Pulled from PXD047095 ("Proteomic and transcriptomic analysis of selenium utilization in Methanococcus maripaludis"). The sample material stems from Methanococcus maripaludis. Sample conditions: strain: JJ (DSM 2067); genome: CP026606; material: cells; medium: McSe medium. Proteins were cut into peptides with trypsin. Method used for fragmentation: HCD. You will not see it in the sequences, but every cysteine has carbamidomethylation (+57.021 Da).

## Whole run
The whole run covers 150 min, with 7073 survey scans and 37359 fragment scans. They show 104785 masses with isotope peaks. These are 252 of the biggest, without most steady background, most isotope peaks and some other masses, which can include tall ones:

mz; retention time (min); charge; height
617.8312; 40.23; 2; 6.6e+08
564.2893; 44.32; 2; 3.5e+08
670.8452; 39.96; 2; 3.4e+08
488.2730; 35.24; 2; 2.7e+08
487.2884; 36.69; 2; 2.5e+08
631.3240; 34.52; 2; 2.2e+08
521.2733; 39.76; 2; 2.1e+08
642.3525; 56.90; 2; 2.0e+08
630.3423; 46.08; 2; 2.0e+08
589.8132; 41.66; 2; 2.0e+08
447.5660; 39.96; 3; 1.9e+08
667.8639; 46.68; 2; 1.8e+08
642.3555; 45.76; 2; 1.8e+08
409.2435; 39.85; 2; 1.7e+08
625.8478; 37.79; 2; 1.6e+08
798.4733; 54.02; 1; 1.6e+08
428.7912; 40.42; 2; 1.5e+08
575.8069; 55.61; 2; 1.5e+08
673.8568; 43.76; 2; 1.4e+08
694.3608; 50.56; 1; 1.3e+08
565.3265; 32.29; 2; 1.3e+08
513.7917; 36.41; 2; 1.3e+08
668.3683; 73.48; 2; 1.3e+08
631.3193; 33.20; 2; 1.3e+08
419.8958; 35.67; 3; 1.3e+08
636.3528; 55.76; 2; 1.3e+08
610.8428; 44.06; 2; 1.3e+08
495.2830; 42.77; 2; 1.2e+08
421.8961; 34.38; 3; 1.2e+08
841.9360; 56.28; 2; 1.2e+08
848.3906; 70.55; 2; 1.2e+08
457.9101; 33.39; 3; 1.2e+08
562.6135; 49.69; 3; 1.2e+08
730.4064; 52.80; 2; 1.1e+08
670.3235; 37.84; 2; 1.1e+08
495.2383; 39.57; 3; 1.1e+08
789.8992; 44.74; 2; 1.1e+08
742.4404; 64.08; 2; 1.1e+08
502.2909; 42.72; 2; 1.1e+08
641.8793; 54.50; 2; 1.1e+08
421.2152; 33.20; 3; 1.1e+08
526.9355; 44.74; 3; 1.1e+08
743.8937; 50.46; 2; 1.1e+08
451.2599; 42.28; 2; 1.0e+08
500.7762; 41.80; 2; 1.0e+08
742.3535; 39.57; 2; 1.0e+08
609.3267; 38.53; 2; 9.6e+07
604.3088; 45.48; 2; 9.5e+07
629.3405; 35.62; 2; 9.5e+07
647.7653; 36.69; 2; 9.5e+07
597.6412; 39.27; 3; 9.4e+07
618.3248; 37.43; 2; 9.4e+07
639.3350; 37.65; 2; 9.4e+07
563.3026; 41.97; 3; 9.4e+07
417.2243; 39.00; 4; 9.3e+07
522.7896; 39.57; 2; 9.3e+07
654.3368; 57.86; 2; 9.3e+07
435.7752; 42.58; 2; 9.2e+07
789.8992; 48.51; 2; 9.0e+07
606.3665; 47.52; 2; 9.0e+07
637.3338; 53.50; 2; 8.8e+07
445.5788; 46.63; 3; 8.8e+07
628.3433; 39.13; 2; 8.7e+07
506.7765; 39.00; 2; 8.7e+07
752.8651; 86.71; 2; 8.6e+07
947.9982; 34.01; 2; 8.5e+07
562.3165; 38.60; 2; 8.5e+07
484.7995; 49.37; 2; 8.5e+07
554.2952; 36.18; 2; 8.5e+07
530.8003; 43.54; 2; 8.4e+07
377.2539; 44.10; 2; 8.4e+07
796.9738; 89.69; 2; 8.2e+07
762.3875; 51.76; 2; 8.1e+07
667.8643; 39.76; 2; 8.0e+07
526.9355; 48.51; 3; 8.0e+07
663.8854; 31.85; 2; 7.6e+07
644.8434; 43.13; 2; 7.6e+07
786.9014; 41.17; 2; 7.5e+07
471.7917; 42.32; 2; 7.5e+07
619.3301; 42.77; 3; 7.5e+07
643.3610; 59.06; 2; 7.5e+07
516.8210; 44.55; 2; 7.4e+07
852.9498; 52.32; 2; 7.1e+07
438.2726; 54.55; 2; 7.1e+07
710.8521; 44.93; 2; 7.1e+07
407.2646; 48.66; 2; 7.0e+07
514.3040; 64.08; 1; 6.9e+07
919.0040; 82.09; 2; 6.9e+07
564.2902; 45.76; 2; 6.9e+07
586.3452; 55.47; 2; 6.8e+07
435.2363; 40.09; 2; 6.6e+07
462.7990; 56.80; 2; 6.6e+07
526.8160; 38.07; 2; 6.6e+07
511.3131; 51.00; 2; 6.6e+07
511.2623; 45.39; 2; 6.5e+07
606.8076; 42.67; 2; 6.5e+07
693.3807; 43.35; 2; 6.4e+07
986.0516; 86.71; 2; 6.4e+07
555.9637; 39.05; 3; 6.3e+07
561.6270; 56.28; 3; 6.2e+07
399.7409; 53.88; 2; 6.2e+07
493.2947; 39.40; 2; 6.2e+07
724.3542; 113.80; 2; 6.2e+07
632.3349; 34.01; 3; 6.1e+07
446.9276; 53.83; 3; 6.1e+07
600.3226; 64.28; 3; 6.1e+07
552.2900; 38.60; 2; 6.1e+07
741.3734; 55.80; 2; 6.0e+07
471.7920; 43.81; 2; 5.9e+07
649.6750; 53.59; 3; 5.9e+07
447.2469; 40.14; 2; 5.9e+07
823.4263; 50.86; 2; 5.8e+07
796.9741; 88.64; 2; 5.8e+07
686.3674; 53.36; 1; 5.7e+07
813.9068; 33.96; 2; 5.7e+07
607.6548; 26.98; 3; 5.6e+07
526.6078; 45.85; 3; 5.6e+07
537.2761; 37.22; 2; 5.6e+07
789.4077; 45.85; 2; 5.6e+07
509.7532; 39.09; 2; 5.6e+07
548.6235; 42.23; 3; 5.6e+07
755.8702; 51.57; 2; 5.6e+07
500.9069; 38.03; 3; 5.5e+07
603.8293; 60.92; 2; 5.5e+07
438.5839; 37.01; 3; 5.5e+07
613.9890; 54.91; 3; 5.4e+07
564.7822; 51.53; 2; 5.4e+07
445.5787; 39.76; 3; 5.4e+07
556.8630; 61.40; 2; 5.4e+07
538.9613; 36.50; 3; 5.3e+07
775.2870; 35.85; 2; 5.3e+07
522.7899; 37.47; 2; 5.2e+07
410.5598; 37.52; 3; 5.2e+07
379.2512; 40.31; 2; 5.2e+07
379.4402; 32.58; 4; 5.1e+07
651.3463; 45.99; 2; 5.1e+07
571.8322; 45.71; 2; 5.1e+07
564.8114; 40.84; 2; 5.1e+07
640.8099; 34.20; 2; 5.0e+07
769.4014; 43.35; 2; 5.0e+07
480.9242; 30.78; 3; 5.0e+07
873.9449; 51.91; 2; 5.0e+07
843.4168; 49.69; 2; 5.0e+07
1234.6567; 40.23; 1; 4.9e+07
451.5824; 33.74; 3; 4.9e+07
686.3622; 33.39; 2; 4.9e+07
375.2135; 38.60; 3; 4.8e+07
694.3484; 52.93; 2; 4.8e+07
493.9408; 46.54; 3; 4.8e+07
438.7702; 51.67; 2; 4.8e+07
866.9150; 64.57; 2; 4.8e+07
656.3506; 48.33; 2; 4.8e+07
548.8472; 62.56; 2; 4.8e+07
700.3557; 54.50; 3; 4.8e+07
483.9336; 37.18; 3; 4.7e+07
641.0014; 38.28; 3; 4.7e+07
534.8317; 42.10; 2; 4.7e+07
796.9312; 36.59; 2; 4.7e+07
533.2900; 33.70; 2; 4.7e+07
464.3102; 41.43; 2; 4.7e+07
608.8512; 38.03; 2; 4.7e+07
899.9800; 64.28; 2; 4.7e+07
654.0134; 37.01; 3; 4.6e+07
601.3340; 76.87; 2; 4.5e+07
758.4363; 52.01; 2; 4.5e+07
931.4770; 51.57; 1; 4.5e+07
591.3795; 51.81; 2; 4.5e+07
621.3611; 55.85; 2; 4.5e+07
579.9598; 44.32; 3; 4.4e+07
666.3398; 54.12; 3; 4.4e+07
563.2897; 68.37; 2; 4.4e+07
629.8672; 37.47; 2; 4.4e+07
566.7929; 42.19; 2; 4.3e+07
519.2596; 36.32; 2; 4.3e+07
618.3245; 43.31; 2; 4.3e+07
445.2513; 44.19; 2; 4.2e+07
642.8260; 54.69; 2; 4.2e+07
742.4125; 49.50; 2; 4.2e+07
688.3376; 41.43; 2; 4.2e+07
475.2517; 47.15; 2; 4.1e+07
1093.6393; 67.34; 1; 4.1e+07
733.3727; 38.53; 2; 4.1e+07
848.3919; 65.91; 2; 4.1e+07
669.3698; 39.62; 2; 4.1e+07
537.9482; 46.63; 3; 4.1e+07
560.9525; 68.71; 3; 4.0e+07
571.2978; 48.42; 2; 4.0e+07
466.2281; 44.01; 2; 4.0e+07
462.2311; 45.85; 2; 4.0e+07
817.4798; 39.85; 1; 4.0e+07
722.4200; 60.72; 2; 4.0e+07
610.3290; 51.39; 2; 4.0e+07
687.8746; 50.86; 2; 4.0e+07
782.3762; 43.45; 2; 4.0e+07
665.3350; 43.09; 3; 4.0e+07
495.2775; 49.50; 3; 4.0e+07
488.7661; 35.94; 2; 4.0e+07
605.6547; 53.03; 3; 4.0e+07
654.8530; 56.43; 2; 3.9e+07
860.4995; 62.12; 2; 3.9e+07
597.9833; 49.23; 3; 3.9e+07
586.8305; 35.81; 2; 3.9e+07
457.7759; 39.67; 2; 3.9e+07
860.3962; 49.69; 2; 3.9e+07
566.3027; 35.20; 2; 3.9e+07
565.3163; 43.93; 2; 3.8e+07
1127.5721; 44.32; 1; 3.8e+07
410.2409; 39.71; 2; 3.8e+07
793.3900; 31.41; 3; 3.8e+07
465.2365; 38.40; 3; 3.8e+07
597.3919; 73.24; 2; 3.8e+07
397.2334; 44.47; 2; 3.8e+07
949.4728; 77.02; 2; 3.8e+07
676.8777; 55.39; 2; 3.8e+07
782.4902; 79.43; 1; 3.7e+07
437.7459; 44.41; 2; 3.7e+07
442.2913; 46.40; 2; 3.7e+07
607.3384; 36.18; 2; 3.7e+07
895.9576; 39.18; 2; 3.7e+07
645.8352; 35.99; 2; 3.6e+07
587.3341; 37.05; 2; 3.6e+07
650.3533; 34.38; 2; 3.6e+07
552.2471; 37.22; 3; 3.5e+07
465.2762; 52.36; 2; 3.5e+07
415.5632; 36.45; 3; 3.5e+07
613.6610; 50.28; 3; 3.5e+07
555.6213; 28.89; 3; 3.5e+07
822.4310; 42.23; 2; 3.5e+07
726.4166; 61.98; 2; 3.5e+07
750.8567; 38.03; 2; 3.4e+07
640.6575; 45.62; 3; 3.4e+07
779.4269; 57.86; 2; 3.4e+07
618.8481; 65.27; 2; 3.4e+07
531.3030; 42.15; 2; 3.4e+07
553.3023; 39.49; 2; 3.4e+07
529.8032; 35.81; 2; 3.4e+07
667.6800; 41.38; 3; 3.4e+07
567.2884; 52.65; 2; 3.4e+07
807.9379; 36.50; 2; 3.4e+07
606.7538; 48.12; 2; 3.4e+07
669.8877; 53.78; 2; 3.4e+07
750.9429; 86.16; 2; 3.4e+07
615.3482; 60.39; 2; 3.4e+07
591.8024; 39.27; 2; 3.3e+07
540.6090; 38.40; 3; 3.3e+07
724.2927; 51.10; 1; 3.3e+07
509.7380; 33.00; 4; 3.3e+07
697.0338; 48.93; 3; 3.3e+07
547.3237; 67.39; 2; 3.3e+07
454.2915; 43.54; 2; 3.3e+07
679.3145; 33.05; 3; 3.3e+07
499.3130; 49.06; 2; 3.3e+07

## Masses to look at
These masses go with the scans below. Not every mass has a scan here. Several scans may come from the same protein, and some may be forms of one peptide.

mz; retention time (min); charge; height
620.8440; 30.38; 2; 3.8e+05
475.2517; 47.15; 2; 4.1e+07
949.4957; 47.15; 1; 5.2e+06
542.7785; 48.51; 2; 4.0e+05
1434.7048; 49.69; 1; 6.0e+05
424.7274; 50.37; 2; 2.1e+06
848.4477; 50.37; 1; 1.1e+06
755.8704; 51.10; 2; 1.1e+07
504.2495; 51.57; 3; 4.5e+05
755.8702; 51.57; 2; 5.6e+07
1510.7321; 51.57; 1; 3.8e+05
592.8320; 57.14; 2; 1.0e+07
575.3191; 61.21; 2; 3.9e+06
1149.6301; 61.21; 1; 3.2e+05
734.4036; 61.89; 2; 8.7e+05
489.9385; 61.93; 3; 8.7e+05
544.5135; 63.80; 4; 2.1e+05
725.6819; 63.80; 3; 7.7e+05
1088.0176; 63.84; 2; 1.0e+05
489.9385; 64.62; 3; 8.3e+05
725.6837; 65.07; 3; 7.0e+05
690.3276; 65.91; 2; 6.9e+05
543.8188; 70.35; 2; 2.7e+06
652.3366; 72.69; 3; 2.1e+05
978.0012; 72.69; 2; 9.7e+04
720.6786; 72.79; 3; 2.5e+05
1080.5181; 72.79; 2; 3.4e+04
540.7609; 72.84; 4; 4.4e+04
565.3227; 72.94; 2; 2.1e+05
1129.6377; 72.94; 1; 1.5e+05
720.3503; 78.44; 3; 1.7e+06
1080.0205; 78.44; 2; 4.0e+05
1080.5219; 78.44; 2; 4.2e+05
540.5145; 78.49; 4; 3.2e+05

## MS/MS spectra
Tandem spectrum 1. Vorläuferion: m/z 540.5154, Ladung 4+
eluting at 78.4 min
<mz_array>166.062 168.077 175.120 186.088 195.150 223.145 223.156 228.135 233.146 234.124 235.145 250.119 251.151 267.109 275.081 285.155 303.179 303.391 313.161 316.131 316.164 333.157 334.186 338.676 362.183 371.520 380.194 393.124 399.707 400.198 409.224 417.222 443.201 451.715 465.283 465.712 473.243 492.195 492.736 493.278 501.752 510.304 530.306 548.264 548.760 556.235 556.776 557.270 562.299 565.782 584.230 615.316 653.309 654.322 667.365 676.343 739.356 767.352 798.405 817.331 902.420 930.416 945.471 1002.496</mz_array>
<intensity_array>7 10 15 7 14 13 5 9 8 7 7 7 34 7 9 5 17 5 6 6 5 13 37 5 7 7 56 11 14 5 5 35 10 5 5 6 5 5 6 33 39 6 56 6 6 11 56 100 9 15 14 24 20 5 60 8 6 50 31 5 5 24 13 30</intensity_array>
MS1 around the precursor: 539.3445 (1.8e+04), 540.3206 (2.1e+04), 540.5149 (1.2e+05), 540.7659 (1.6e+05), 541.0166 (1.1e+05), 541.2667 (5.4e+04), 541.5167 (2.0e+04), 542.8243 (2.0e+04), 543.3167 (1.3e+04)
Call: IHEICNYVQGFMHLNQR
Probability: 99%
Not ruled out: -
Fragment assignments: y1 175.120 | y2 303.179 | y3 417.222 | y4 530.306 | y5 667.365 | y5²⁺ 334.186 | y6 798.405 | y6²⁺ 399.707 | y7 945.471 | y7²⁺ 473.243 | y8 1002.496 | y8²⁺ 501.752 | y9²⁺ 565.782 | y10²⁺ 615.316 | b2 251.151 | b3 380.194 | b4 493.278 | b5 653.309 | b6 767.352 | b7 930.416 | b7²⁺ 465.712 | y3-NH3 400.198 | y9-NH3²⁺ 557.270 | b3-H2O 362.183 | a2 223.156 | a4 465.283 | a6 739.356 | a7 902.420 | internal QG 186.088 | internal VQ 228.135 | internal HE 267.109 | internal CN 275.081 | internal VQG 285.155 | internal QGF 333.157

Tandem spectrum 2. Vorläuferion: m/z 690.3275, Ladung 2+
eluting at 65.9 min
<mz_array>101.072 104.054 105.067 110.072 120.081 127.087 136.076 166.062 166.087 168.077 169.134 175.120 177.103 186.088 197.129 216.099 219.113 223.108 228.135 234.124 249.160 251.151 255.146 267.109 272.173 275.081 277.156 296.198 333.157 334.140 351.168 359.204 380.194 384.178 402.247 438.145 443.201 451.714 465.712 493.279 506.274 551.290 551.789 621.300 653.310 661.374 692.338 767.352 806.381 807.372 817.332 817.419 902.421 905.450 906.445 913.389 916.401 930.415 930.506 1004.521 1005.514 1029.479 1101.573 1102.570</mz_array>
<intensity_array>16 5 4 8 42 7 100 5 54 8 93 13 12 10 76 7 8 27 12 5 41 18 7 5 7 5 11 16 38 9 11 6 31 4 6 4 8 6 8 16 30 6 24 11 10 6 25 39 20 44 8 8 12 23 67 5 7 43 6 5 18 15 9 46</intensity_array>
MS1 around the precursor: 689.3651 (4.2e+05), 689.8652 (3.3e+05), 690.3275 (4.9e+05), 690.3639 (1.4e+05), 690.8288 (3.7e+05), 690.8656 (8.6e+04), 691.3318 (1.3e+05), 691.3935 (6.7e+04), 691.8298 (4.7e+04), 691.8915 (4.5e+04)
Against scan 1, the neutral mass is about 779.39 Da lighter. The peaks in common include that scan's b2, b3, b4, b5, b6, b7 and b7²⁺. Shifted by that mass: scan 1's y8 to 223.108 (y2 here).
Call: IHEICNYVQGF
Probability: 99%
Not ruled out: -
Fragment assignments: y1 166.087 | y2 223.108 | y3 351.168 | b2 251.151 | b3 380.194 | b4 493.279 | b5 653.310 | b6 767.352 | b6²⁺ 384.178 | b7 930.415 | b7²⁺ 465.712 | b8 1029.479 | y3-H2O 333.157 | y3-NH3 334.140 | b7-NH3 913.389 | a7 902.421 | internal CNY 438.145 | Imm-Q 101.072 | Imm-H 110.072 | Imm-F 120.081 | Imm-Y 136.076

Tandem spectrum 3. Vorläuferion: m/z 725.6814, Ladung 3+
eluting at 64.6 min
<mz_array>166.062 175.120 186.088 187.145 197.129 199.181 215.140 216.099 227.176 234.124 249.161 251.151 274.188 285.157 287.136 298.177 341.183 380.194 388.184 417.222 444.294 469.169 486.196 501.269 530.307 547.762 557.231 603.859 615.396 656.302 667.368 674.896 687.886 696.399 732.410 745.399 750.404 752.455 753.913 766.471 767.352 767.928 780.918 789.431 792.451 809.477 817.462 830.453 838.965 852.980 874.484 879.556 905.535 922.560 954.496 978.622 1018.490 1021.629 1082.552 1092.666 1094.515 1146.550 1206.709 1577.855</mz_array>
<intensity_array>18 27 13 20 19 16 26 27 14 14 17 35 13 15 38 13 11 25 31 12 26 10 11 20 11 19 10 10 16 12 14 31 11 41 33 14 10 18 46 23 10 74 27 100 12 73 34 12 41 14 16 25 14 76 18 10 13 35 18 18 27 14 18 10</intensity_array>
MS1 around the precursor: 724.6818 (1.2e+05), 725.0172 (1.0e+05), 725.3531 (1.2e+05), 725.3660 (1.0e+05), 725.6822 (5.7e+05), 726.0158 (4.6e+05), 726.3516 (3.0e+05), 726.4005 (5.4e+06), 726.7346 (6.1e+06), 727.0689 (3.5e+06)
Relative to scan 1, the neutral mass is about 15.99 Da heavier. Shared peaks include scan 1's b2, b3, b6, y1, y3, y4 and y5. Shifted by that mass: that scan's y8 to 1018.490.
Call: IHEICNYVQGFM(ox)HLNQR
Probability: 90%
Not ruled out: -
Fragment assignments: y1 175.120 | y3 417.222 | y4 530.307 | y5 667.368 | y8 1018.490 | y9 1146.550 | b2 251.151 | b3 380.194 | b6 767.352 | y6-CH4SO 750.404 | y8-CH4SO 954.496 | y9-CH4SO 1082.552

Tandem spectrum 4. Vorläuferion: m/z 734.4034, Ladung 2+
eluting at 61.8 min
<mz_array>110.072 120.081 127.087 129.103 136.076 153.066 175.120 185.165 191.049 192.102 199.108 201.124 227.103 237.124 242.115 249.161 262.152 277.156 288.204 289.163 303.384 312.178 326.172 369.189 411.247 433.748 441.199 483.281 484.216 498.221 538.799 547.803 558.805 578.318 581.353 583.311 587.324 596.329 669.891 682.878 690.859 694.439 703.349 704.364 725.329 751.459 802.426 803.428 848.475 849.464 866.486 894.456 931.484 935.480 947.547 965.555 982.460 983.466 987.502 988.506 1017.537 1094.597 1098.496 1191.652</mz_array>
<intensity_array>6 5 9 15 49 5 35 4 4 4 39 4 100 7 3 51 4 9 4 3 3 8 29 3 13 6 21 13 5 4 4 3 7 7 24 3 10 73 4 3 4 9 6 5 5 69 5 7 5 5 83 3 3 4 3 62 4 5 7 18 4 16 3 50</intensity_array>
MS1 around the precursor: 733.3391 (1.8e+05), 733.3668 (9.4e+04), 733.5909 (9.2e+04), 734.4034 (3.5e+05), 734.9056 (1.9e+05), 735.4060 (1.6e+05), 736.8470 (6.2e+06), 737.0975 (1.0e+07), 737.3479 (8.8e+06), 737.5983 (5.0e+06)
Call: YIPEVDGIGIVHR
Probability: 99%
Not ruled out: -
Fragment assignments: y1 175.120 | y2 312.178 | y3 411.247 | y5 581.353 | y6 694.439 | y7 751.459 | y8 866.486 | y8²⁺ 433.748 | y9 965.555 | y9²⁺ 483.281 | y10 1094.597 | y10²⁺ 547.803 | y11 1191.652 | y11²⁺ 596.329 | b2 277.156 | y8-H2O 848.475 | y8-NH3 849.464 | y9-H2O 947.547 | y10-H2O²⁺ 538.799 | y11-H2O²⁺ 587.324 | a2 249.161 | internal PE-CO 199.108 | internal PE 227.103 | internal PEV 326.172 | internal PEVD 441.199 | internal PEVDG 498.221 | Imm-H 110.072 | Imm-Y 136.076

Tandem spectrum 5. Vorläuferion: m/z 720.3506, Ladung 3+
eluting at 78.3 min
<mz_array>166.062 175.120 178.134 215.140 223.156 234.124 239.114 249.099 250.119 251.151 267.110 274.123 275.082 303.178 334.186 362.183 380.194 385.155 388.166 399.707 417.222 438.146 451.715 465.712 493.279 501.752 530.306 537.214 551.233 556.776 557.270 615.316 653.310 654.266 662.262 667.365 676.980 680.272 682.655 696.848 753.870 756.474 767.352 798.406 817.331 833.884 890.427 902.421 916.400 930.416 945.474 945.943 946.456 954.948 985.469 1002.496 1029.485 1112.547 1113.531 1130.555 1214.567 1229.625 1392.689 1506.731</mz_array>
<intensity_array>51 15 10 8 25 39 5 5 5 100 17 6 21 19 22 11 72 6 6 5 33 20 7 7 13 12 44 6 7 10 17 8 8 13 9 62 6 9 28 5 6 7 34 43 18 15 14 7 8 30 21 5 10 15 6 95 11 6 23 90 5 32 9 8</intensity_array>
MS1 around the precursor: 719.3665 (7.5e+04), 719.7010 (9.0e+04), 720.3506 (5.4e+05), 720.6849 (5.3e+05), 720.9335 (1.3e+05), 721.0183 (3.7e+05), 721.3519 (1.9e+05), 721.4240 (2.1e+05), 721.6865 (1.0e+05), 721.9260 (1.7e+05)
Same neutral mass as scan 1, in a different charge state and at about the same time. Recurring here: scan 1's y5, y5²⁺, y6, y6²⁺, y7, y8, y8²⁺ and y10²⁺.
Call: IHEICNYVQGFMHLNQR
Probability: 99%
Not ruled out: -
Fragment assignments: y1 175.120 | y2 303.178 | y3 417.222 | y4 530.306 | y5 667.365 | y5²⁺ 334.186 | y6 798.406 | y6²⁺ 399.707 | y7 945.474 | y8 1002.496 | y8²⁺ 501.752 | y9 1130.555 | y10 1229.625 | y10²⁺ 615.316 | y11 1392.689 | y11²⁺ 696.848 | y12 1506.731 | y12²⁺ 753.870 | y13²⁺ 833.884 | y14²⁺ 890.427 | y15²⁺ 954.948 | y16³⁺ 682.655 | b2 251.151 | b3 380.194 | b4 493.279 | b5 653.310 | b6 767.352 | b7 930.416 | b7²⁺ 465.712 | b8 1029.485 | b10 1214.567 | y8-NH3 985.469 | y9-NH3 1113.531 | y9-NH3²⁺ 557.270 | y15-H2O²⁺ 945.943 | b3-H2O 362.183 | a2 223.156 | a7 902.421 | internal HE-CO 239.114 | internal HE-H2O 249.099 | internal HE 267.110 | internal IC 274.123 | internal CN 275.082 | internal ICN 388.166 | internal CNY 438.146 | internal CNYV 537.214 | internal ICNY 551.233

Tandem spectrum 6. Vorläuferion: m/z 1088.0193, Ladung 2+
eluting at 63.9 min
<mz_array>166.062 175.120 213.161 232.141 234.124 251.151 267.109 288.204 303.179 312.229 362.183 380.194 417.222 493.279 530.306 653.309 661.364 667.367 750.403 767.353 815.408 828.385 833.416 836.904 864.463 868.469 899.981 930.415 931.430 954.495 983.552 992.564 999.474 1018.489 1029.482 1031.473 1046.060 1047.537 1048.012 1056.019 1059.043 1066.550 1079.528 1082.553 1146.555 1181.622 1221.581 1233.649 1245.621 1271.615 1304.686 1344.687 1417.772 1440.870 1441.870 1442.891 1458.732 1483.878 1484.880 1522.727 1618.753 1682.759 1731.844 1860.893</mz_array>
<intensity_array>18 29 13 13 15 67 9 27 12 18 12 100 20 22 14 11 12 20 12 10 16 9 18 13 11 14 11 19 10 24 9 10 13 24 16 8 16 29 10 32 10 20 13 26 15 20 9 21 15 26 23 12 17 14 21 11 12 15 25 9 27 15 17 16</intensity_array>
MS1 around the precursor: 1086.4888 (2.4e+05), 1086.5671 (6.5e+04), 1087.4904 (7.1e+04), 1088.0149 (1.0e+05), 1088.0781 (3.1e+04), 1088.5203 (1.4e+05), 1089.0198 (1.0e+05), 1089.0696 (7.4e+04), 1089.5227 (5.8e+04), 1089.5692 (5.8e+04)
The same neutral mass as scan 3, in a different charge state. Recurring here: that scan's b3, b6, y1, y3, y4, y5, y8 and y9.
Call: IHEICNYVQGFM(ox)HLNQR
Probability: 99%
Not ruled out: -
Fragment assignments: y1 175.120 | y2 303.179 | y3 417.222 | y4 530.306 | y5 667.367 | y8 1018.489 | y9 1146.555 | y10 1245.621 | y12 1522.727 | y13 1682.759 | y16²⁺ 1031.473 | b2 251.151 | b3 380.194 | b4 493.279 | b5 653.309 | b6 767.353 | b7 930.415 | b8 1029.482 | y6-CH4SO 750.403 | y8-CH4SO 954.495 | y9-CH4SO 1082.553 | y10-CH4SO 1181.622 | y11-CH4SO 1344.687 | y12-CH4SO 1458.732 | y13-CH4SO 1618.753 | y14-CH4SO 1731.844 | y15-CH4SO 1860.893 | y16-CH4SO²⁺ 999.474 | b3-H2O 362.183 | precursor-CH4SO²⁺ 1056.019

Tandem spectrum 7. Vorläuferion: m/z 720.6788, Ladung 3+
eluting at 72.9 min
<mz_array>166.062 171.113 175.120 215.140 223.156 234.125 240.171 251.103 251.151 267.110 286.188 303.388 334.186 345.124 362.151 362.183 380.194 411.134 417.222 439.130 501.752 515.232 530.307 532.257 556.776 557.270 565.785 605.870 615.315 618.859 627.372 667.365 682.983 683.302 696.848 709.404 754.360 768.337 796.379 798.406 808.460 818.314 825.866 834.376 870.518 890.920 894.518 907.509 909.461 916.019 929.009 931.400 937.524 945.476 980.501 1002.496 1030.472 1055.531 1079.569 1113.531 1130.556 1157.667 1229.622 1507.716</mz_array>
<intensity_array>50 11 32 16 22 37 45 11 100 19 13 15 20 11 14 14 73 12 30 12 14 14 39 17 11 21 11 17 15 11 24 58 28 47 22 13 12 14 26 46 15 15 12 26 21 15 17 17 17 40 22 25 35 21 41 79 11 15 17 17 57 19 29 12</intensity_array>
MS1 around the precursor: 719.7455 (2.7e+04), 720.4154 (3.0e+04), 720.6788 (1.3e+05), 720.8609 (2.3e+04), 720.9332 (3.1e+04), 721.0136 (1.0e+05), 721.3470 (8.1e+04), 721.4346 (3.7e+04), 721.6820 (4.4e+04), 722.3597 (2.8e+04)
Against scan 1, the neutral mass is about 0.98 Da heavier. The peaks in common include that scan's y5, y5²⁺, y6, y7, y8, y8²⁺, y9²⁺ and y10²⁺. Moved by the same mass: that scan's b6 to 768.337, b7 to 931.400.
Call: IHEICN(deam)YVQGFMHLNQR
Probability: 99%
Not ruled out: -
Fragment assignments: y1 175.120 | y3 417.222 | y4 530.307 | y5 667.365 | y5²⁺ 334.186 | y6 798.406 | y7 945.476 | y8 1002.496 | y8²⁺ 501.752 | y9 1130.556 | y9²⁺ 565.785 | y10 1229.622 | y10²⁺ 615.315 | y11²⁺ 696.848 | y12 1507.716 | y12²⁺ 754.360 | y13²⁺ 834.376 | y14²⁺ 890.920 | y16³⁺ 682.983 | b2 251.151 | b3 380.194 | b6 768.337 | b7 931.400 | b8 1030.472 | y9-NH3 1113.531 | y9-NH3²⁺ 557.270 | y13-NH3²⁺ 825.866 | b3-H2O 362.183 | a2 223.156 | internal HE 267.110 | internal CN(deam)Y 439.130

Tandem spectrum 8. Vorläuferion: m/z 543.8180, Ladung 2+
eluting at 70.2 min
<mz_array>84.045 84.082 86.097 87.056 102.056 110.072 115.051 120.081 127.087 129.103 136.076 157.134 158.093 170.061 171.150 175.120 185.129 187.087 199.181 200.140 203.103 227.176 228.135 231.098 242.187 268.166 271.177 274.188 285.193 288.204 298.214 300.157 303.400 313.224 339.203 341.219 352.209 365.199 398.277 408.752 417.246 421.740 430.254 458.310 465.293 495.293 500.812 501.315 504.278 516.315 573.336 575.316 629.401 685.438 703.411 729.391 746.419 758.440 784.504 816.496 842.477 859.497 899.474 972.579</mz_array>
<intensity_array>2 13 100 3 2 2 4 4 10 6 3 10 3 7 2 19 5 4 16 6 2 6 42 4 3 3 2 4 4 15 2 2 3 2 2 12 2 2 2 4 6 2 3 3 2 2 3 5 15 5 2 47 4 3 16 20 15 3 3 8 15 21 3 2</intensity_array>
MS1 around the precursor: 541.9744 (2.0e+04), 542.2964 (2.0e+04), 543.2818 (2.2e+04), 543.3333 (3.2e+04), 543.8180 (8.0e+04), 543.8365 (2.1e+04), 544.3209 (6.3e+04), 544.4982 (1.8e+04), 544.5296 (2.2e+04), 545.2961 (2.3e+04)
Call: NLIIEKNSR
Probability: 30%
Not ruled out: -
Fragment assignments: y1 175.120 | y6 746.419 | y7 859.497 | y7²⁺ 430.254 | y8 972.579 | b2 228.135 | b3 341.219 | y1-NH3 158.093 | y6-NH3 729.391 | y6-NH3²⁺ 365.199 | y7-NH3 842.477 | y7-NH3²⁺ 421.740 | a1 87.056 | a2 200.140 | a3 313.224 | Imm-E-H2O 84.045 | Imm-K-NH3 84.082 | Imm-L/I 86.097 | Imm-E 102.056
Probably mixed in: LLTEIVLER (2+), giving b2 227.176 | y3 417.246 | y4 516.315 | y5 629.401 | y6 758.440

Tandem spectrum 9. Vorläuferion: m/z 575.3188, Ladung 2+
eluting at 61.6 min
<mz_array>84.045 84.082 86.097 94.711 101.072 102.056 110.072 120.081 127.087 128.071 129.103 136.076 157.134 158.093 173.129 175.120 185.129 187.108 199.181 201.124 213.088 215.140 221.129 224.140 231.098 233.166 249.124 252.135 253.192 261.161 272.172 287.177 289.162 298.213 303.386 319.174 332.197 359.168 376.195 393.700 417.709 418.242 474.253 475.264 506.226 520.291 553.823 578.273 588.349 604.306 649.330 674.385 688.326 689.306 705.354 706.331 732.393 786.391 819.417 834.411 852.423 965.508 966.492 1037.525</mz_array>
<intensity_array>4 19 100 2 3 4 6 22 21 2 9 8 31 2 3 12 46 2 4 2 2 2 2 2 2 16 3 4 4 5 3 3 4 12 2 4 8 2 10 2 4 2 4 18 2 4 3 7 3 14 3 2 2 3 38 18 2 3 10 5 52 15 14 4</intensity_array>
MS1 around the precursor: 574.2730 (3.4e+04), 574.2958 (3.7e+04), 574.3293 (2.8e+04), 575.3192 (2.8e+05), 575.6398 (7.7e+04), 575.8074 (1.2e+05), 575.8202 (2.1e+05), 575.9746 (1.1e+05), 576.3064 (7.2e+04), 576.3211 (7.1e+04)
Call: ALIFTEVSGGR
Probability: 99%
Not ruled out: -
Fragment assignments: y1 175.120 | y3 289.162 | y4 376.195 | y5 475.264 | y6 604.306 | y7 705.354 | y8 852.423 | y9 965.508 | b2 185.129 | b3 298.213 | y1-NH3 158.093 | y4-NH3 359.168 | y7-NH3 688.326 | y8-H2O 834.411 | y8-H2O²⁺ 417.709 | y9-H2O²⁺ 474.253 | a2 157.134 | internal VS 187.108 | internal TE-H2O 213.088 | internal FT-CO 221.129 | internal TE 231.098 | internal IF-CO 233.166 | internal FT 249.124 | internal IF 261.161 | Imm-E-H2O 84.045 | Imm-L/I 86.097 | Imm-E 102.056 | Imm-F 120.081

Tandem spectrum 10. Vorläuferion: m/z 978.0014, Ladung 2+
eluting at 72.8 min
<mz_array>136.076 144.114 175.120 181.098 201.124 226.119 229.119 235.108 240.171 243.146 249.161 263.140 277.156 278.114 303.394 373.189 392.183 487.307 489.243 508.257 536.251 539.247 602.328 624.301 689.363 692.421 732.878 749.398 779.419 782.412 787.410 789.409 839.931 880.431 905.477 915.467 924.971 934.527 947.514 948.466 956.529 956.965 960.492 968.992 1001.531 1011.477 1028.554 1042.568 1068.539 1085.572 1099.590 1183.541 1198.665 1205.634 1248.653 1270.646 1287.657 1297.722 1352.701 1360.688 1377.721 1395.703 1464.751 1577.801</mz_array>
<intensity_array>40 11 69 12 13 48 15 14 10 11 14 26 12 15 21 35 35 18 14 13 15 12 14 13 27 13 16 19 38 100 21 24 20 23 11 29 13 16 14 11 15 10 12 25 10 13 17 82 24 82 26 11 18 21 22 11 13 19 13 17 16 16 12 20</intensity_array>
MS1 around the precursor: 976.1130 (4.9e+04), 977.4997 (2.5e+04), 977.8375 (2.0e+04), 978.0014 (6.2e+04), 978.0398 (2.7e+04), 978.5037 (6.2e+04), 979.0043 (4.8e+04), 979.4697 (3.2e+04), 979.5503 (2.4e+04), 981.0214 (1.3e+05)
Call: YLDVSPSVISDYEVGRR
Probability: 90%
Not ruled out: -
Fragment assignments: y1 175.120 | y4 487.307 | y6 779.419 | y12 1377.721 | y12²⁺ 689.363 | y13 1464.751 | y13²⁺ 732.878 | y14²⁺ 782.412 | y15²⁺ 839.931 | b2 277.156 | b3 392.183 | y12-NH3 1360.688 | a2 249.161 | precursor-H2O²⁺ 968.992 | Imm-Y 136.076

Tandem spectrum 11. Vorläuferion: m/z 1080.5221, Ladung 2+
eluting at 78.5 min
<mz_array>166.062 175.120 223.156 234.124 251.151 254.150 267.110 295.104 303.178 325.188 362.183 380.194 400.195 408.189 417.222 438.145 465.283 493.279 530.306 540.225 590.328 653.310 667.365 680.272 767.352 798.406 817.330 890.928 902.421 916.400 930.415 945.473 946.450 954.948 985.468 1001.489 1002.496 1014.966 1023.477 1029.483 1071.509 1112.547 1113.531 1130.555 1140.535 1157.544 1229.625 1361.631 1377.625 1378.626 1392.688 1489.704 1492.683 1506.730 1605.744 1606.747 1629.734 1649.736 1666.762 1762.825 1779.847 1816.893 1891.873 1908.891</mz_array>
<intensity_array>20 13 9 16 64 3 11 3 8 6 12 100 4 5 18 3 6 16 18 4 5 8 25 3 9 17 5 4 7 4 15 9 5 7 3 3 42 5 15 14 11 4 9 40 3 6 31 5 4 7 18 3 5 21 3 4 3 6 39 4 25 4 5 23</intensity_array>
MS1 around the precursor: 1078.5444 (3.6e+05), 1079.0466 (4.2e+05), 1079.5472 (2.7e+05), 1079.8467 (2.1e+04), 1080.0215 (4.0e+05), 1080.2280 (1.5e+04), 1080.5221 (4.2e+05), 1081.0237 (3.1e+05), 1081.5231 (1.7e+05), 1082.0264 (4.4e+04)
Call: IHEICNYVQGFMHLNQR via the M+1 peak
Probability: 99%
Not ruled out: -
Fragment assignments: y1 175.120 | y2 303.178 | y3 417.222 | y4 530.306 | y5 667.365 | y6 798.406 | y7 945.473 | y8 1002.496 | y9 1130.555 | y10 1229.625 | y11 1392.688 | y12 1506.730 | y13 1666.762 | y14 1779.847 | y15 1908.891 | y15²⁺ 954.948 | y16²⁺ 1023.477 | b2 251.151 | b3 380.194 | b4 493.279 | b5 653.310 | b6 767.352 | b7 930.415 | b8 1029.483 | b9 1157.544 | b11 1361.631 | b12 1492.683 | b13 1629.734 | y3-NH3 400.195 | y8-NH3 985.468 | y9-NH3 1113.531 | y12-NH3 1489.704 | y13-NH3 1649.736 | y14-NH3 1762.825 | y15-NH3 1891.873 | y16-NH3²⁺ 1014.966 | b3-H2O 362.183 | a2 223.156 | a4 465.283 | a7 902.421 | a8 1001.489 | precursor-NH3²⁺ 1071.509 | internal HE 267.110 | internal CNY 438.145 | internal HEIC 540.225

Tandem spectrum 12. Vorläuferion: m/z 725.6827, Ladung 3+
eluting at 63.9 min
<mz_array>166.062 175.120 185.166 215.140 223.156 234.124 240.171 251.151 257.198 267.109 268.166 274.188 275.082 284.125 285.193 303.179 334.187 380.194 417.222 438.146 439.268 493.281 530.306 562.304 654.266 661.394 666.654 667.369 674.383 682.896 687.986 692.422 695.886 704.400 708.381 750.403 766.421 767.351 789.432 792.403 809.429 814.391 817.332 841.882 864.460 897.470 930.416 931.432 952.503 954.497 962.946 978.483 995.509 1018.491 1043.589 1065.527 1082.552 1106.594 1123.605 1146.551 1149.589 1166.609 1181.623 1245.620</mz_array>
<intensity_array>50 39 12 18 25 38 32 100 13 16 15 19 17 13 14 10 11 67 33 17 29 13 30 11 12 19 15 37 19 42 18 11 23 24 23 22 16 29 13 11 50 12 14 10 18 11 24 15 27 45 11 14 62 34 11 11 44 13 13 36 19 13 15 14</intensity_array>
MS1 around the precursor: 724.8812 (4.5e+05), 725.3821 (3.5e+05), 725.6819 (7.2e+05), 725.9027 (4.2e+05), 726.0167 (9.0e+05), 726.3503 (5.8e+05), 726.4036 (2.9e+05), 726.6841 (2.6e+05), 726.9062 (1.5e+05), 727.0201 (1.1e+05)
The same neutral mass as scan 6, at another charge and at about the same time. Shared peaks include scan 6's y1, y2, y3, y4, y5, y8, y9 and y10.
Call: IHEICNYVQGFM(ox)HLNQR
Probability: 99%
Not ruled out: -
Fragment assignments: y1 175.120 | y2 303.179 | y3 417.222 | y4 530.306 | y5 667.369 | y5²⁺ 334.187 | y8 1018.491 | y9 1146.551 | y10 1245.620 | y13²⁺ 841.882 | y15²⁺ 962.946 | y16³⁺ 687.986 | b2 251.151 | b3 380.194 | b4 493.281 | b6 767.351 | b7 930.416 | y6-CH4SO 750.403 | y7-CH4SO 897.470 | y8-CH4SO 954.497 | y9-CH4SO 1082.552 | y10-CH4SO 1181.623 | a2 223.156 | internal CNY 438.146

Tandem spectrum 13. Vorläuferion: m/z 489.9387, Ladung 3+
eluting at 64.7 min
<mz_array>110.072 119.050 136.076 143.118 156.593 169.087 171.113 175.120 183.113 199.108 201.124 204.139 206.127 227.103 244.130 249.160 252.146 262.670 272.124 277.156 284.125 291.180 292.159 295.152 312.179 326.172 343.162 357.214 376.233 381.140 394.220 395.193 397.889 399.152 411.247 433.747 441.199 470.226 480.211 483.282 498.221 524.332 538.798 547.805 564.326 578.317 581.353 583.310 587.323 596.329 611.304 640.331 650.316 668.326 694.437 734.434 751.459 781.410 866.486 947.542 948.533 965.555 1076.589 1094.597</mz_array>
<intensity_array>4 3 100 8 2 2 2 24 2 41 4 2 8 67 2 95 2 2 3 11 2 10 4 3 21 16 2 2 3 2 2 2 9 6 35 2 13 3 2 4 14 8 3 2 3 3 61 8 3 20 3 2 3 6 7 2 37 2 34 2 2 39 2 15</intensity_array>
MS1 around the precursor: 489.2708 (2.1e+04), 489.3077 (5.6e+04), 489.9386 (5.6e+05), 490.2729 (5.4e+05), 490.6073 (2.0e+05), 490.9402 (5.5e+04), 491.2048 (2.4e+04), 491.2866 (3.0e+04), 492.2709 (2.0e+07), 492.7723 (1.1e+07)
The same neutral mass as scan 4, in a different charge state, but 3 min later. Shared peaks include that scan's y7, y8, y8²⁺, y9, y9²⁺, y10, y10²⁺ and y11²⁺.
Call: YIPEVDGIGIVHR
Probability: 99%
Not ruled out: -
Fragment assignments: y1 175.120 | y2 312.179 | y2²⁺ 156.593 | y3 411.247 | y3²⁺ 206.127 | y4 524.332 | y4²⁺ 262.670 | y5 581.353 | y5²⁺ 291.180 | y6 694.437 | y7 751.459 | y7²⁺ 376.233 | y8 866.486 | y8²⁺ 433.747 | y9 965.555 | y9²⁺ 483.282 | y10 1094.597 | y10²⁺ 547.805 | y11²⁺ 596.329 | y11³⁺ 397.889 | b2 277.156 | y2-NH3 295.152 | y3-NH3 394.220 | y5-NH3 564.326 | y7-NH3 734.434 | y9-H2O 947.542 | y9-NH3 948.533 | y10-H2O 1076.589 | y10-H2O²⁺ 538.798 | y11-H2O²⁺ 587.323 | a2 249.160 | internal GI-CO 143.118 | internal GI 171.113 | internal PE-CO 199.108 | internal PE 227.103 | internal VDG 272.124 | internal PEV 326.172 | internal DGIG 343.162 | internal PEVD 441.199 | internal PEVDG 498.221 | internal PEVDGI 611.304 | Imm-H 110.072 | Imm-Y 136.076

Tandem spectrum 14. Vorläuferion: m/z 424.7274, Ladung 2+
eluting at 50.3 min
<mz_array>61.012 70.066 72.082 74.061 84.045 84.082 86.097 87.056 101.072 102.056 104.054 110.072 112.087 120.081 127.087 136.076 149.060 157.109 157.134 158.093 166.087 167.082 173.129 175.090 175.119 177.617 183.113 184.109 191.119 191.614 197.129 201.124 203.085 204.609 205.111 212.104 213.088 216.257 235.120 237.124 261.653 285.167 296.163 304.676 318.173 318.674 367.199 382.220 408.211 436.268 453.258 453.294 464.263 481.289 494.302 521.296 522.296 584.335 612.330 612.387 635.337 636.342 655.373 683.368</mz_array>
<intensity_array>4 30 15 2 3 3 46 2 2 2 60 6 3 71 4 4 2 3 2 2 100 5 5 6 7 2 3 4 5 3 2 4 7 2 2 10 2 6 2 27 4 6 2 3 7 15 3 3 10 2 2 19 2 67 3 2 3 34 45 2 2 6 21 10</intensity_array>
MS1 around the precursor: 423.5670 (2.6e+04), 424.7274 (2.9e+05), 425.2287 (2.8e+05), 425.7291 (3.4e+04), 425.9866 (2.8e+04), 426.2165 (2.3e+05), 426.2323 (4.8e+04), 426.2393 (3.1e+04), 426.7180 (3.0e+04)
Call: RGAPVMAF
Probability: 95%
Not ruled out: -
Fragment assignments: y1 166.087 | y2 237.124 | b3 285.167 | b4 382.220 | b4²⁺ 191.614 | b5 481.289 | b6 612.330 | b7 683.368 | b5-NH3 464.263 | a5 453.294 | a6 584.335 | a7 655.373 | internal MA-CO 175.090 | internal PV 197.129 | internal MA 203.085 | Imm-P 70.066 | Imm-V 72.082 | Imm-M 104.054 | Imm-R-NH3 112.087 | Imm-F 120.081

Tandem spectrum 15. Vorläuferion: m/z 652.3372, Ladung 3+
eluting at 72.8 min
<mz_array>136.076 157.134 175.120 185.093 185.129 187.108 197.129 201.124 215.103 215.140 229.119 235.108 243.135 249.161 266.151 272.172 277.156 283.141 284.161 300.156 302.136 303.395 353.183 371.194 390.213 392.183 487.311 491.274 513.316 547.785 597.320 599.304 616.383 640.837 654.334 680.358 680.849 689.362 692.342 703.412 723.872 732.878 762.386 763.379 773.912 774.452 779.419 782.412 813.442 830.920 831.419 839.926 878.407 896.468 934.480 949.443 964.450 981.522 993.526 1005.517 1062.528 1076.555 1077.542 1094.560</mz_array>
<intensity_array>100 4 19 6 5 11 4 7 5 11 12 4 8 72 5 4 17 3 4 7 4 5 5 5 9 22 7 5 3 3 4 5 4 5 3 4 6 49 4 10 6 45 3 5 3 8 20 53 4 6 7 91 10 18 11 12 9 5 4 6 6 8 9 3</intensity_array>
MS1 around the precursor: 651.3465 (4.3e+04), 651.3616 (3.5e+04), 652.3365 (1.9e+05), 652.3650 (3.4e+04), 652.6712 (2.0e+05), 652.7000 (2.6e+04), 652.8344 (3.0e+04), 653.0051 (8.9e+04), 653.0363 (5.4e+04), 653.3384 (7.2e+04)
The same neutral mass as scan 10, in a different charge state and at about the same time. The peaks in common include scan 10's b3, y1, y4, y6, y12²⁺, y13²⁺, y14²⁺ and y15²⁺.
Call: YLDVSPSVISDYEVGRR
Probability: 99%
Not ruled out: -
Fragment assignments: y1 175.120 | y4 487.311 | y6 779.419 | y6²⁺ 390.213 | y9 1094.560 | y9²⁺ 547.785 | y10²⁺ 597.320 | y11²⁺ 640.837 | y12²⁺ 689.362 | y13²⁺ 732.878 | y14²⁺ 782.412 | y15²⁺ 839.926 | y16²⁺ 896.468 | b2 277.156 | b3 392.183 | y6-NH3 762.386 | y8-NH3 964.450 | y9-H2O 1076.555 | y9-NH3 1077.542 | y12-H2O²⁺ 680.358 | y12-NH3²⁺ 680.849 | y13-H2O²⁺ 723.872 | y15-H2O²⁺ 830.920 | y15-NH3²⁺ 831.419 | a2 249.161 | internal SP 185.093 | internal VS 187.108 | internal IS 201.124 | internal DV 215.103 | internal VSP-H2O 266.151 | internal VSP 284.161 | internal DVS 302.136 | internal PSVISD 599.304 | Imm-Y 136.076
Probably mixed in: VEAACASGSLALR (2+), giving b2 229.119 | b3 300.156 | b4 371.194 | y6 616.383 | y7 703.412 | y8 774.452 | y9 934.480 | y10 1005.517

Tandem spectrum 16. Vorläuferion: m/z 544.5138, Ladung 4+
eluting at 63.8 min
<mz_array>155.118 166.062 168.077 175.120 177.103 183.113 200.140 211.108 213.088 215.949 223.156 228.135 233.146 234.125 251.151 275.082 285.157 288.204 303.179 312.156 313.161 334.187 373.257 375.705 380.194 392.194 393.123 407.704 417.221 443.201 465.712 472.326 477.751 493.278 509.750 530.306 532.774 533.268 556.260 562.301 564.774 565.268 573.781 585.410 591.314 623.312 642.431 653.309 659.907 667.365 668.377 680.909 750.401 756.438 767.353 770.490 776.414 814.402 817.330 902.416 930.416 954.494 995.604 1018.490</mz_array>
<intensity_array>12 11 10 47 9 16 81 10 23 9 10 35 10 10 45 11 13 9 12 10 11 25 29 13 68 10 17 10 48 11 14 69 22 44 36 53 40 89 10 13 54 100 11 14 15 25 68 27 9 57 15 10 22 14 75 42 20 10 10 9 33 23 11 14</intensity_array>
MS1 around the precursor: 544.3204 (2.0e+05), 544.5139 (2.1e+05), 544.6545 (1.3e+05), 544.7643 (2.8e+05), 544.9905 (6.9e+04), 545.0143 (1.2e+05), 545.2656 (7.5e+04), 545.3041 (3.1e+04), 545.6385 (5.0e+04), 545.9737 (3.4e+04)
Same neutral mass as scan 12, in a different charge state and at about the same time. Recurring here: that scan's b7, y1, y2, y3, y4, y5, y5²⁺ and y8.
Call: IHEICNYVQGFM(ox)HLNQR
Probability: 99%
Not ruled out: -
Fragment assignments: y1 175.120 | y2 303.179 | y3 417.221 | y4 530.306 | y5 667.365 | y5²⁺ 334.187 | y6 814.402 | y6²⁺ 407.704 | y8 1018.490 | y8²⁺ 509.750 | y9²⁺ 573.781 | y10²⁺ 623.312 | b2 251.151 | b3 380.194 | b4 493.278 | b5 653.309 | b6 767.353 | b7 930.416 | b7²⁺ 465.712 | y6-CH4SO 750.401 | y6-CH4SO²⁺ 375.705 | y8-CH4SO 954.494 | y8-CH4SO²⁺ 477.751 | y9-NH3²⁺ 565.268 | y10-CH4SO²⁺ 591.314 | a2 223.156 | a7 902.416 | internal VQ-CO 200.140 | internal VQ 228.135 | internal CN 275.082 | internal VQG 285.157

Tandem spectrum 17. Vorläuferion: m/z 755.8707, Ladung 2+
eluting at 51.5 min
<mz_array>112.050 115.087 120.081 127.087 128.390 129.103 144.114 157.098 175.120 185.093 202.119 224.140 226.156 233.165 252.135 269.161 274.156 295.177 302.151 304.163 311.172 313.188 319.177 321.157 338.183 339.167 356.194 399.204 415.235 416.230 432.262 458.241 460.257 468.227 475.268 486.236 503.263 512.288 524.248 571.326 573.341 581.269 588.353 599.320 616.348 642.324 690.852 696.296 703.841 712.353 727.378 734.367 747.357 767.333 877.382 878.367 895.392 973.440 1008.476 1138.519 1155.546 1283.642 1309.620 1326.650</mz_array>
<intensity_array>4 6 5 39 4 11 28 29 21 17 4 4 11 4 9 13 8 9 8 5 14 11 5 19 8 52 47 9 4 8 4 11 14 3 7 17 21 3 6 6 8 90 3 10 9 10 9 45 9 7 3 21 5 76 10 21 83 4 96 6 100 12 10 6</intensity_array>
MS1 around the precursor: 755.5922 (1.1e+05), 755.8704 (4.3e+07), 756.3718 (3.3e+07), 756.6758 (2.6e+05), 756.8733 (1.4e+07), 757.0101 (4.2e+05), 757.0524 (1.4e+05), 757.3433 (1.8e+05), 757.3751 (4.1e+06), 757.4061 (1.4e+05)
Call: SPK(carb)FLQADGGYER
Probability: 90%
Not ruled out: -
Fragment assignments: y1 175.120 | y2 304.163 | y4 524.248 | y5 581.269 | y6 696.296 | y7 767.333 | y8 895.392 | y9 1008.476 | y10 1155.546 | y11 1326.650 | y12²⁺ 712.353 | b2 185.093 | b3 356.194 | b4 503.263 | b5 616.348 | y8-H2O 877.382 | y8-NH3 878.367 | y10-NH3 1138.519 | y11-NH3 1309.620 | y12-NH3²⁺ 703.841 | b3-H2O 338.183 | b3-NH3 339.167 | b4-NH3 486.236 | b5-NH3 599.320 | b6-NH3 727.378 | a2 157.098 | a4 475.268 | a5 588.353 | precursor-NH3²⁺ 747.357 | internal PK(carb) 269.161 | internal LQA 313.188 | internal K(carb)F 319.177 | internal PK(carb)F 416.230 | internal K(carb)FL 432.262 | internal FLQA 460.257 | Imm-F 120.081

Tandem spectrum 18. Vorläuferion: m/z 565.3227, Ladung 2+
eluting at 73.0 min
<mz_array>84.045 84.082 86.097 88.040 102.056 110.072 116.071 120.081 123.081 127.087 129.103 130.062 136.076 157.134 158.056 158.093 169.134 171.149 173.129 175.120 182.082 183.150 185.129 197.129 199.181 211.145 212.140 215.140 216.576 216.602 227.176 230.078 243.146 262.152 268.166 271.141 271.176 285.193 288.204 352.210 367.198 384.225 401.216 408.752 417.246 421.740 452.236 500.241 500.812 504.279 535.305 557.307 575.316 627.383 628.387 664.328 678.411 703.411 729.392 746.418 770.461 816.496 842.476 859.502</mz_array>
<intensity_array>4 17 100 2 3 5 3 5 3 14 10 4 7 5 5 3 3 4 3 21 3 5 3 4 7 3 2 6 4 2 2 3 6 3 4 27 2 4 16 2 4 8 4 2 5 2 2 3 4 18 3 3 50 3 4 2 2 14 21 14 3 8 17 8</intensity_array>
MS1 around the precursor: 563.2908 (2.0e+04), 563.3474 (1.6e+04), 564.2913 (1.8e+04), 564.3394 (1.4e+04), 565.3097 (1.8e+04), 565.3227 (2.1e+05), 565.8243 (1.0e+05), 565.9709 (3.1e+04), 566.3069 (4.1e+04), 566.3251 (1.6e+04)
Call: (carb)-NLIIEKNSR
Probability: 85%
Not ruled out: -
Fragment assignments: y1 175.120 | y2 262.152 | y6 746.418 | y7 859.502 | b1 158.056 | b2 271.141 | b3 384.225 | y1-NH3 158.093 | y6-NH3 729.392 | y7-NH3 842.476 | y7-NH3²⁺ 421.740 | b3-NH3 367.198 | a1 130.062 | a2 243.146 | internal LI-CO 199.181 | internal LI 227.176 | Imm-E-H2O 84.045 | Imm-K-NH3 84.082 | Imm-L/I 86.097 | Imm-E 102.056

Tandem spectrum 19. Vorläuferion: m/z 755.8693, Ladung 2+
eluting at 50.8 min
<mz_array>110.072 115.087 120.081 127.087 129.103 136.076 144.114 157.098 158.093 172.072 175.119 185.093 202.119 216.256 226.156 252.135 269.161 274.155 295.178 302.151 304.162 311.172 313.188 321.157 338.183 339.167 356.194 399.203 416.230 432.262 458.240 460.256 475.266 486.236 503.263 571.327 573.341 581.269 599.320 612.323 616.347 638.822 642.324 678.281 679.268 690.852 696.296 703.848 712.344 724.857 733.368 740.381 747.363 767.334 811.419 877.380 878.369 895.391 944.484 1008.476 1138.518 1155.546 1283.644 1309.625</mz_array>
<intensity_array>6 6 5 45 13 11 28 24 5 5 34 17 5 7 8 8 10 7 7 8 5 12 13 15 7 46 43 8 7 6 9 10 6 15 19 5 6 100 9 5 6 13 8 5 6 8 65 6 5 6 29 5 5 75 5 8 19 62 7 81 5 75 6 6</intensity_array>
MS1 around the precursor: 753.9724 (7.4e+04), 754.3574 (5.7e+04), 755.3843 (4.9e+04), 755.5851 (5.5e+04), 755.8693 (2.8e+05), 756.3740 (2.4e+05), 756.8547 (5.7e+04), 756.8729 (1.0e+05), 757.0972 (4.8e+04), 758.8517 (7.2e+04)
Call: unassigned

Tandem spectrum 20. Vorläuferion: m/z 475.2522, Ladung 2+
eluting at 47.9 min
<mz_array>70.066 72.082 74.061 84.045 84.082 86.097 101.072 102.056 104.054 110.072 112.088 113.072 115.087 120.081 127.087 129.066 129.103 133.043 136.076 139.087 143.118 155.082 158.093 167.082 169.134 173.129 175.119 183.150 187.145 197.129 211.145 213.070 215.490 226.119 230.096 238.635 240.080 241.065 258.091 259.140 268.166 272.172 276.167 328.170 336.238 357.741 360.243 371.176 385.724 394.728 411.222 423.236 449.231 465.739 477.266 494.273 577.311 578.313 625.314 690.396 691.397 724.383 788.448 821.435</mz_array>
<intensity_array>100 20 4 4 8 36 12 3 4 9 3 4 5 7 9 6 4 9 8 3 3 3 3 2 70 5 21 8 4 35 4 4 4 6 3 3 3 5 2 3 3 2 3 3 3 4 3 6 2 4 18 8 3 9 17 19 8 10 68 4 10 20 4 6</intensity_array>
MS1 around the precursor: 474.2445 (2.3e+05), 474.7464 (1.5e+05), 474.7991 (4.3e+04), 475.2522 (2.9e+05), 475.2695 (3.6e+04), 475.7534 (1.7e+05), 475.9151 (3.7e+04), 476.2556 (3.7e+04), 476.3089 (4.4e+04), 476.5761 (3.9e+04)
Call: GAPVMAFTR
Probability: 99%
Not ruled out: -
Fragment assignments: y1 175.119 | y2 276.167 | y3 423.236 | y4 494.273 | y5 625.314 | y6 724.383 | y7 821.435 | y7²⁺ 411.222 | b2 129.066 | b3 226.119 | y1-NH3 158.093 | y2-NH3 259.140 | y4-H2O²⁺ 238.635 | a2 101.072 | internal PV-CO 169.134 | internal PV 197.129 | internal APV 268.166 | internal PVM 328.170 | Imm-P 70.066 | Imm-V 72.082 | Imm-T 74.061 | Imm-M 104.054 | Imm-R-NH3 112.088 | Imm-F 120.081

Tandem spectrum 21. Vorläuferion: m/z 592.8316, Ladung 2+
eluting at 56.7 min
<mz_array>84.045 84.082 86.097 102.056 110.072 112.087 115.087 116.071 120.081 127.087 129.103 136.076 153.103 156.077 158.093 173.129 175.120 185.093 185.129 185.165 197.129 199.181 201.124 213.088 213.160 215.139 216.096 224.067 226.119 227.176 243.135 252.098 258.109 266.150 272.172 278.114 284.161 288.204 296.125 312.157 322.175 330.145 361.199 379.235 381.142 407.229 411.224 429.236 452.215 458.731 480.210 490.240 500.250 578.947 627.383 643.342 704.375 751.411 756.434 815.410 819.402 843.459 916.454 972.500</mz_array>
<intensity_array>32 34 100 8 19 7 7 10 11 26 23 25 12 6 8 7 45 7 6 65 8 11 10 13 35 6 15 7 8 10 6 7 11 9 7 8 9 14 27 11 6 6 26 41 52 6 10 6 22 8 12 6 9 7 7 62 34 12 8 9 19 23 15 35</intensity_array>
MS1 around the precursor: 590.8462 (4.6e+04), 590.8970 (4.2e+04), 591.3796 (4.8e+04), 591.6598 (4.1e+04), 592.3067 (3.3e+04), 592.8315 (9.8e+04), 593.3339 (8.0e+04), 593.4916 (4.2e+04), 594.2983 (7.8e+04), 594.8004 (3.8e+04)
Call: VLESIPEELR
Probability: 50%
Not ruled out: VIESIPEELR (confidence 50%)
These differ only by I and L, which have the same mass.
Fragment assignments (first sequence): y1 175.120 | y2 288.204 | y5 643.342 | y5²⁺ 322.175 | y6 756.434 | y7 843.459 | y8 972.500 | b2 213.160 | b4 429.236 | y1-NH3 158.093 | b4-H2O 411.224 | a2 185.165 | Imm-E-H2O 84.045 | Imm-L/I 86.097 | Imm-E 102.056 | Imm-R-NH3 112.087

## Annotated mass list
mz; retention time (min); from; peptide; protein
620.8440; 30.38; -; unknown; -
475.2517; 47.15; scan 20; GAPVMAFTR; Pyruvate synthase subunit PorC (A0A7J9NQZ8)
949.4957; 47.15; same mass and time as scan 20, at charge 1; GAPVMAFTR; Pyruvate synthase subunit PorC (A0A7J9NQZ8)
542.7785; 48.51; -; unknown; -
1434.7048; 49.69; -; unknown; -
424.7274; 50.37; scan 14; RGAPVMAF; Pyruvate synthase subunit PorC (A0A7J9NQZ8)
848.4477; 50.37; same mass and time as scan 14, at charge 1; RGAPVMAF; Pyruvate synthase subunit PorC (A0A7J9NQZ8)
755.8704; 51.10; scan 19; unknown; -
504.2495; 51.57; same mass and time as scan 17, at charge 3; SPK(carb)FLQADGGYER; cdhB
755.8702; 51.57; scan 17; SPK(carb)FLQADGGYER; cdhB
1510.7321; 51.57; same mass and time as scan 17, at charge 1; SPK(carb)FLQADGGYER; cdhB
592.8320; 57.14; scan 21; VLESIPEELR (I or L uncertain); cdhB
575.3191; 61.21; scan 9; ALIFTEVSGGR; Helix-turn-helix domain-containing protein (A0A2L1CDD2)
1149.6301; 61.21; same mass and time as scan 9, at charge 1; ALIFTEVSGGR; Helix-turn-helix domain-containing protein (A0A2L1CDD2)
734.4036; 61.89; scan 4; YIPEVDGIGIVHR; cdhB
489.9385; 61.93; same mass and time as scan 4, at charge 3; YIPEVDGIGIVHR; cdhB
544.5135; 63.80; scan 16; IHEICNYVQGFM(ox)HLNQR; cdhB
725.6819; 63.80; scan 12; IHEICNYVQGFM(ox)HLNQR; cdhB
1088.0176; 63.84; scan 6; IHEICNYVQGFM(ox)HLNQR; cdhB
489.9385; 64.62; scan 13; YIPEVDGIGIVHR; cdhB
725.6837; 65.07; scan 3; IHEICNYVQGFM(ox)HLNQR; cdhB
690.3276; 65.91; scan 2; IHEICNYVQGF; cdhB
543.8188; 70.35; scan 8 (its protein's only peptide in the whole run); NLIIEKNSR (only a guess); Uncharacterized 2Fe-2S/4Fe-4S cluster protein (DUF4445 family) (A0A7J9NMQ3), if the peptide is right (rests on one peptide)
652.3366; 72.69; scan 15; YLDVSPSVISDYEVGRR; Helix-turn-helix domain-containing protein (A0A2L1CDD2)
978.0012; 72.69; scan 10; YLDVSPSVISDYEVGRR; Helix-turn-helix domain-containing protein (A0A2L1CDD2)
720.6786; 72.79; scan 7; IHEICN(deam)YVQGFMHLNQR; cdhB
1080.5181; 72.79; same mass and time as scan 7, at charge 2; IHEICN(deam)YVQGFMHLNQR; cdhB
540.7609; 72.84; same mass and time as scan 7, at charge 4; IHEICN(deam)YVQGFMHLNQR; cdhB
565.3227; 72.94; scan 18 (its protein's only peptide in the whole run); (carb)-NLIIEKNSR; Uncharacterized 2Fe-2S/4Fe-4S cluster protein (DUF4445 family) (A0A7J9NMQ3) (rests on one peptide)
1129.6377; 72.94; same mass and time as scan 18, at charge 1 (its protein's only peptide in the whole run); (carb)-NLIIEKNSR; Uncharacterized 2Fe-2S/4Fe-4S cluster protein (DUF4445 family) (A0A7J9NMQ3) (rests on one peptide)
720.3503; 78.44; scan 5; IHEICNYVQGFMHLNQR; cdhB
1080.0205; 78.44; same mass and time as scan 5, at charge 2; IHEICNYVQGFMHLNQR; cdhB
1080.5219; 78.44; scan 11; IHEICNYVQGFMHLNQR via the M+1 peak; cdhB
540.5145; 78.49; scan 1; IHEICNYVQGFMHLNQR; cdhB

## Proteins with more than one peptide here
- Scans 1, 2, 3, 4, 5, 6, 7, 11, 12, 13, 16, 17 and 21: 5 peptides of Acetyl-CoA decarbonylase/synthase complex subunit beta (cdhB, Q6LYK8). These scans cover residues 90-106, 286-298, 336-348 and 360-369 of its 457 residues.
- Scans 9, 10 and 15: 2 peptides of Helix-turn-helix domain-containing protein (H0S71_02735, A0A2L1CDD2). These scans cover residues 39-55 and 162-172 of its 229 residues.
- Scans 14 and 20: 2 peptides of Pyruvate synthase subunit PorC (HNP85_001220, A0A7J9NQZ8). These scans cover residues 43-52 of its 176 residues.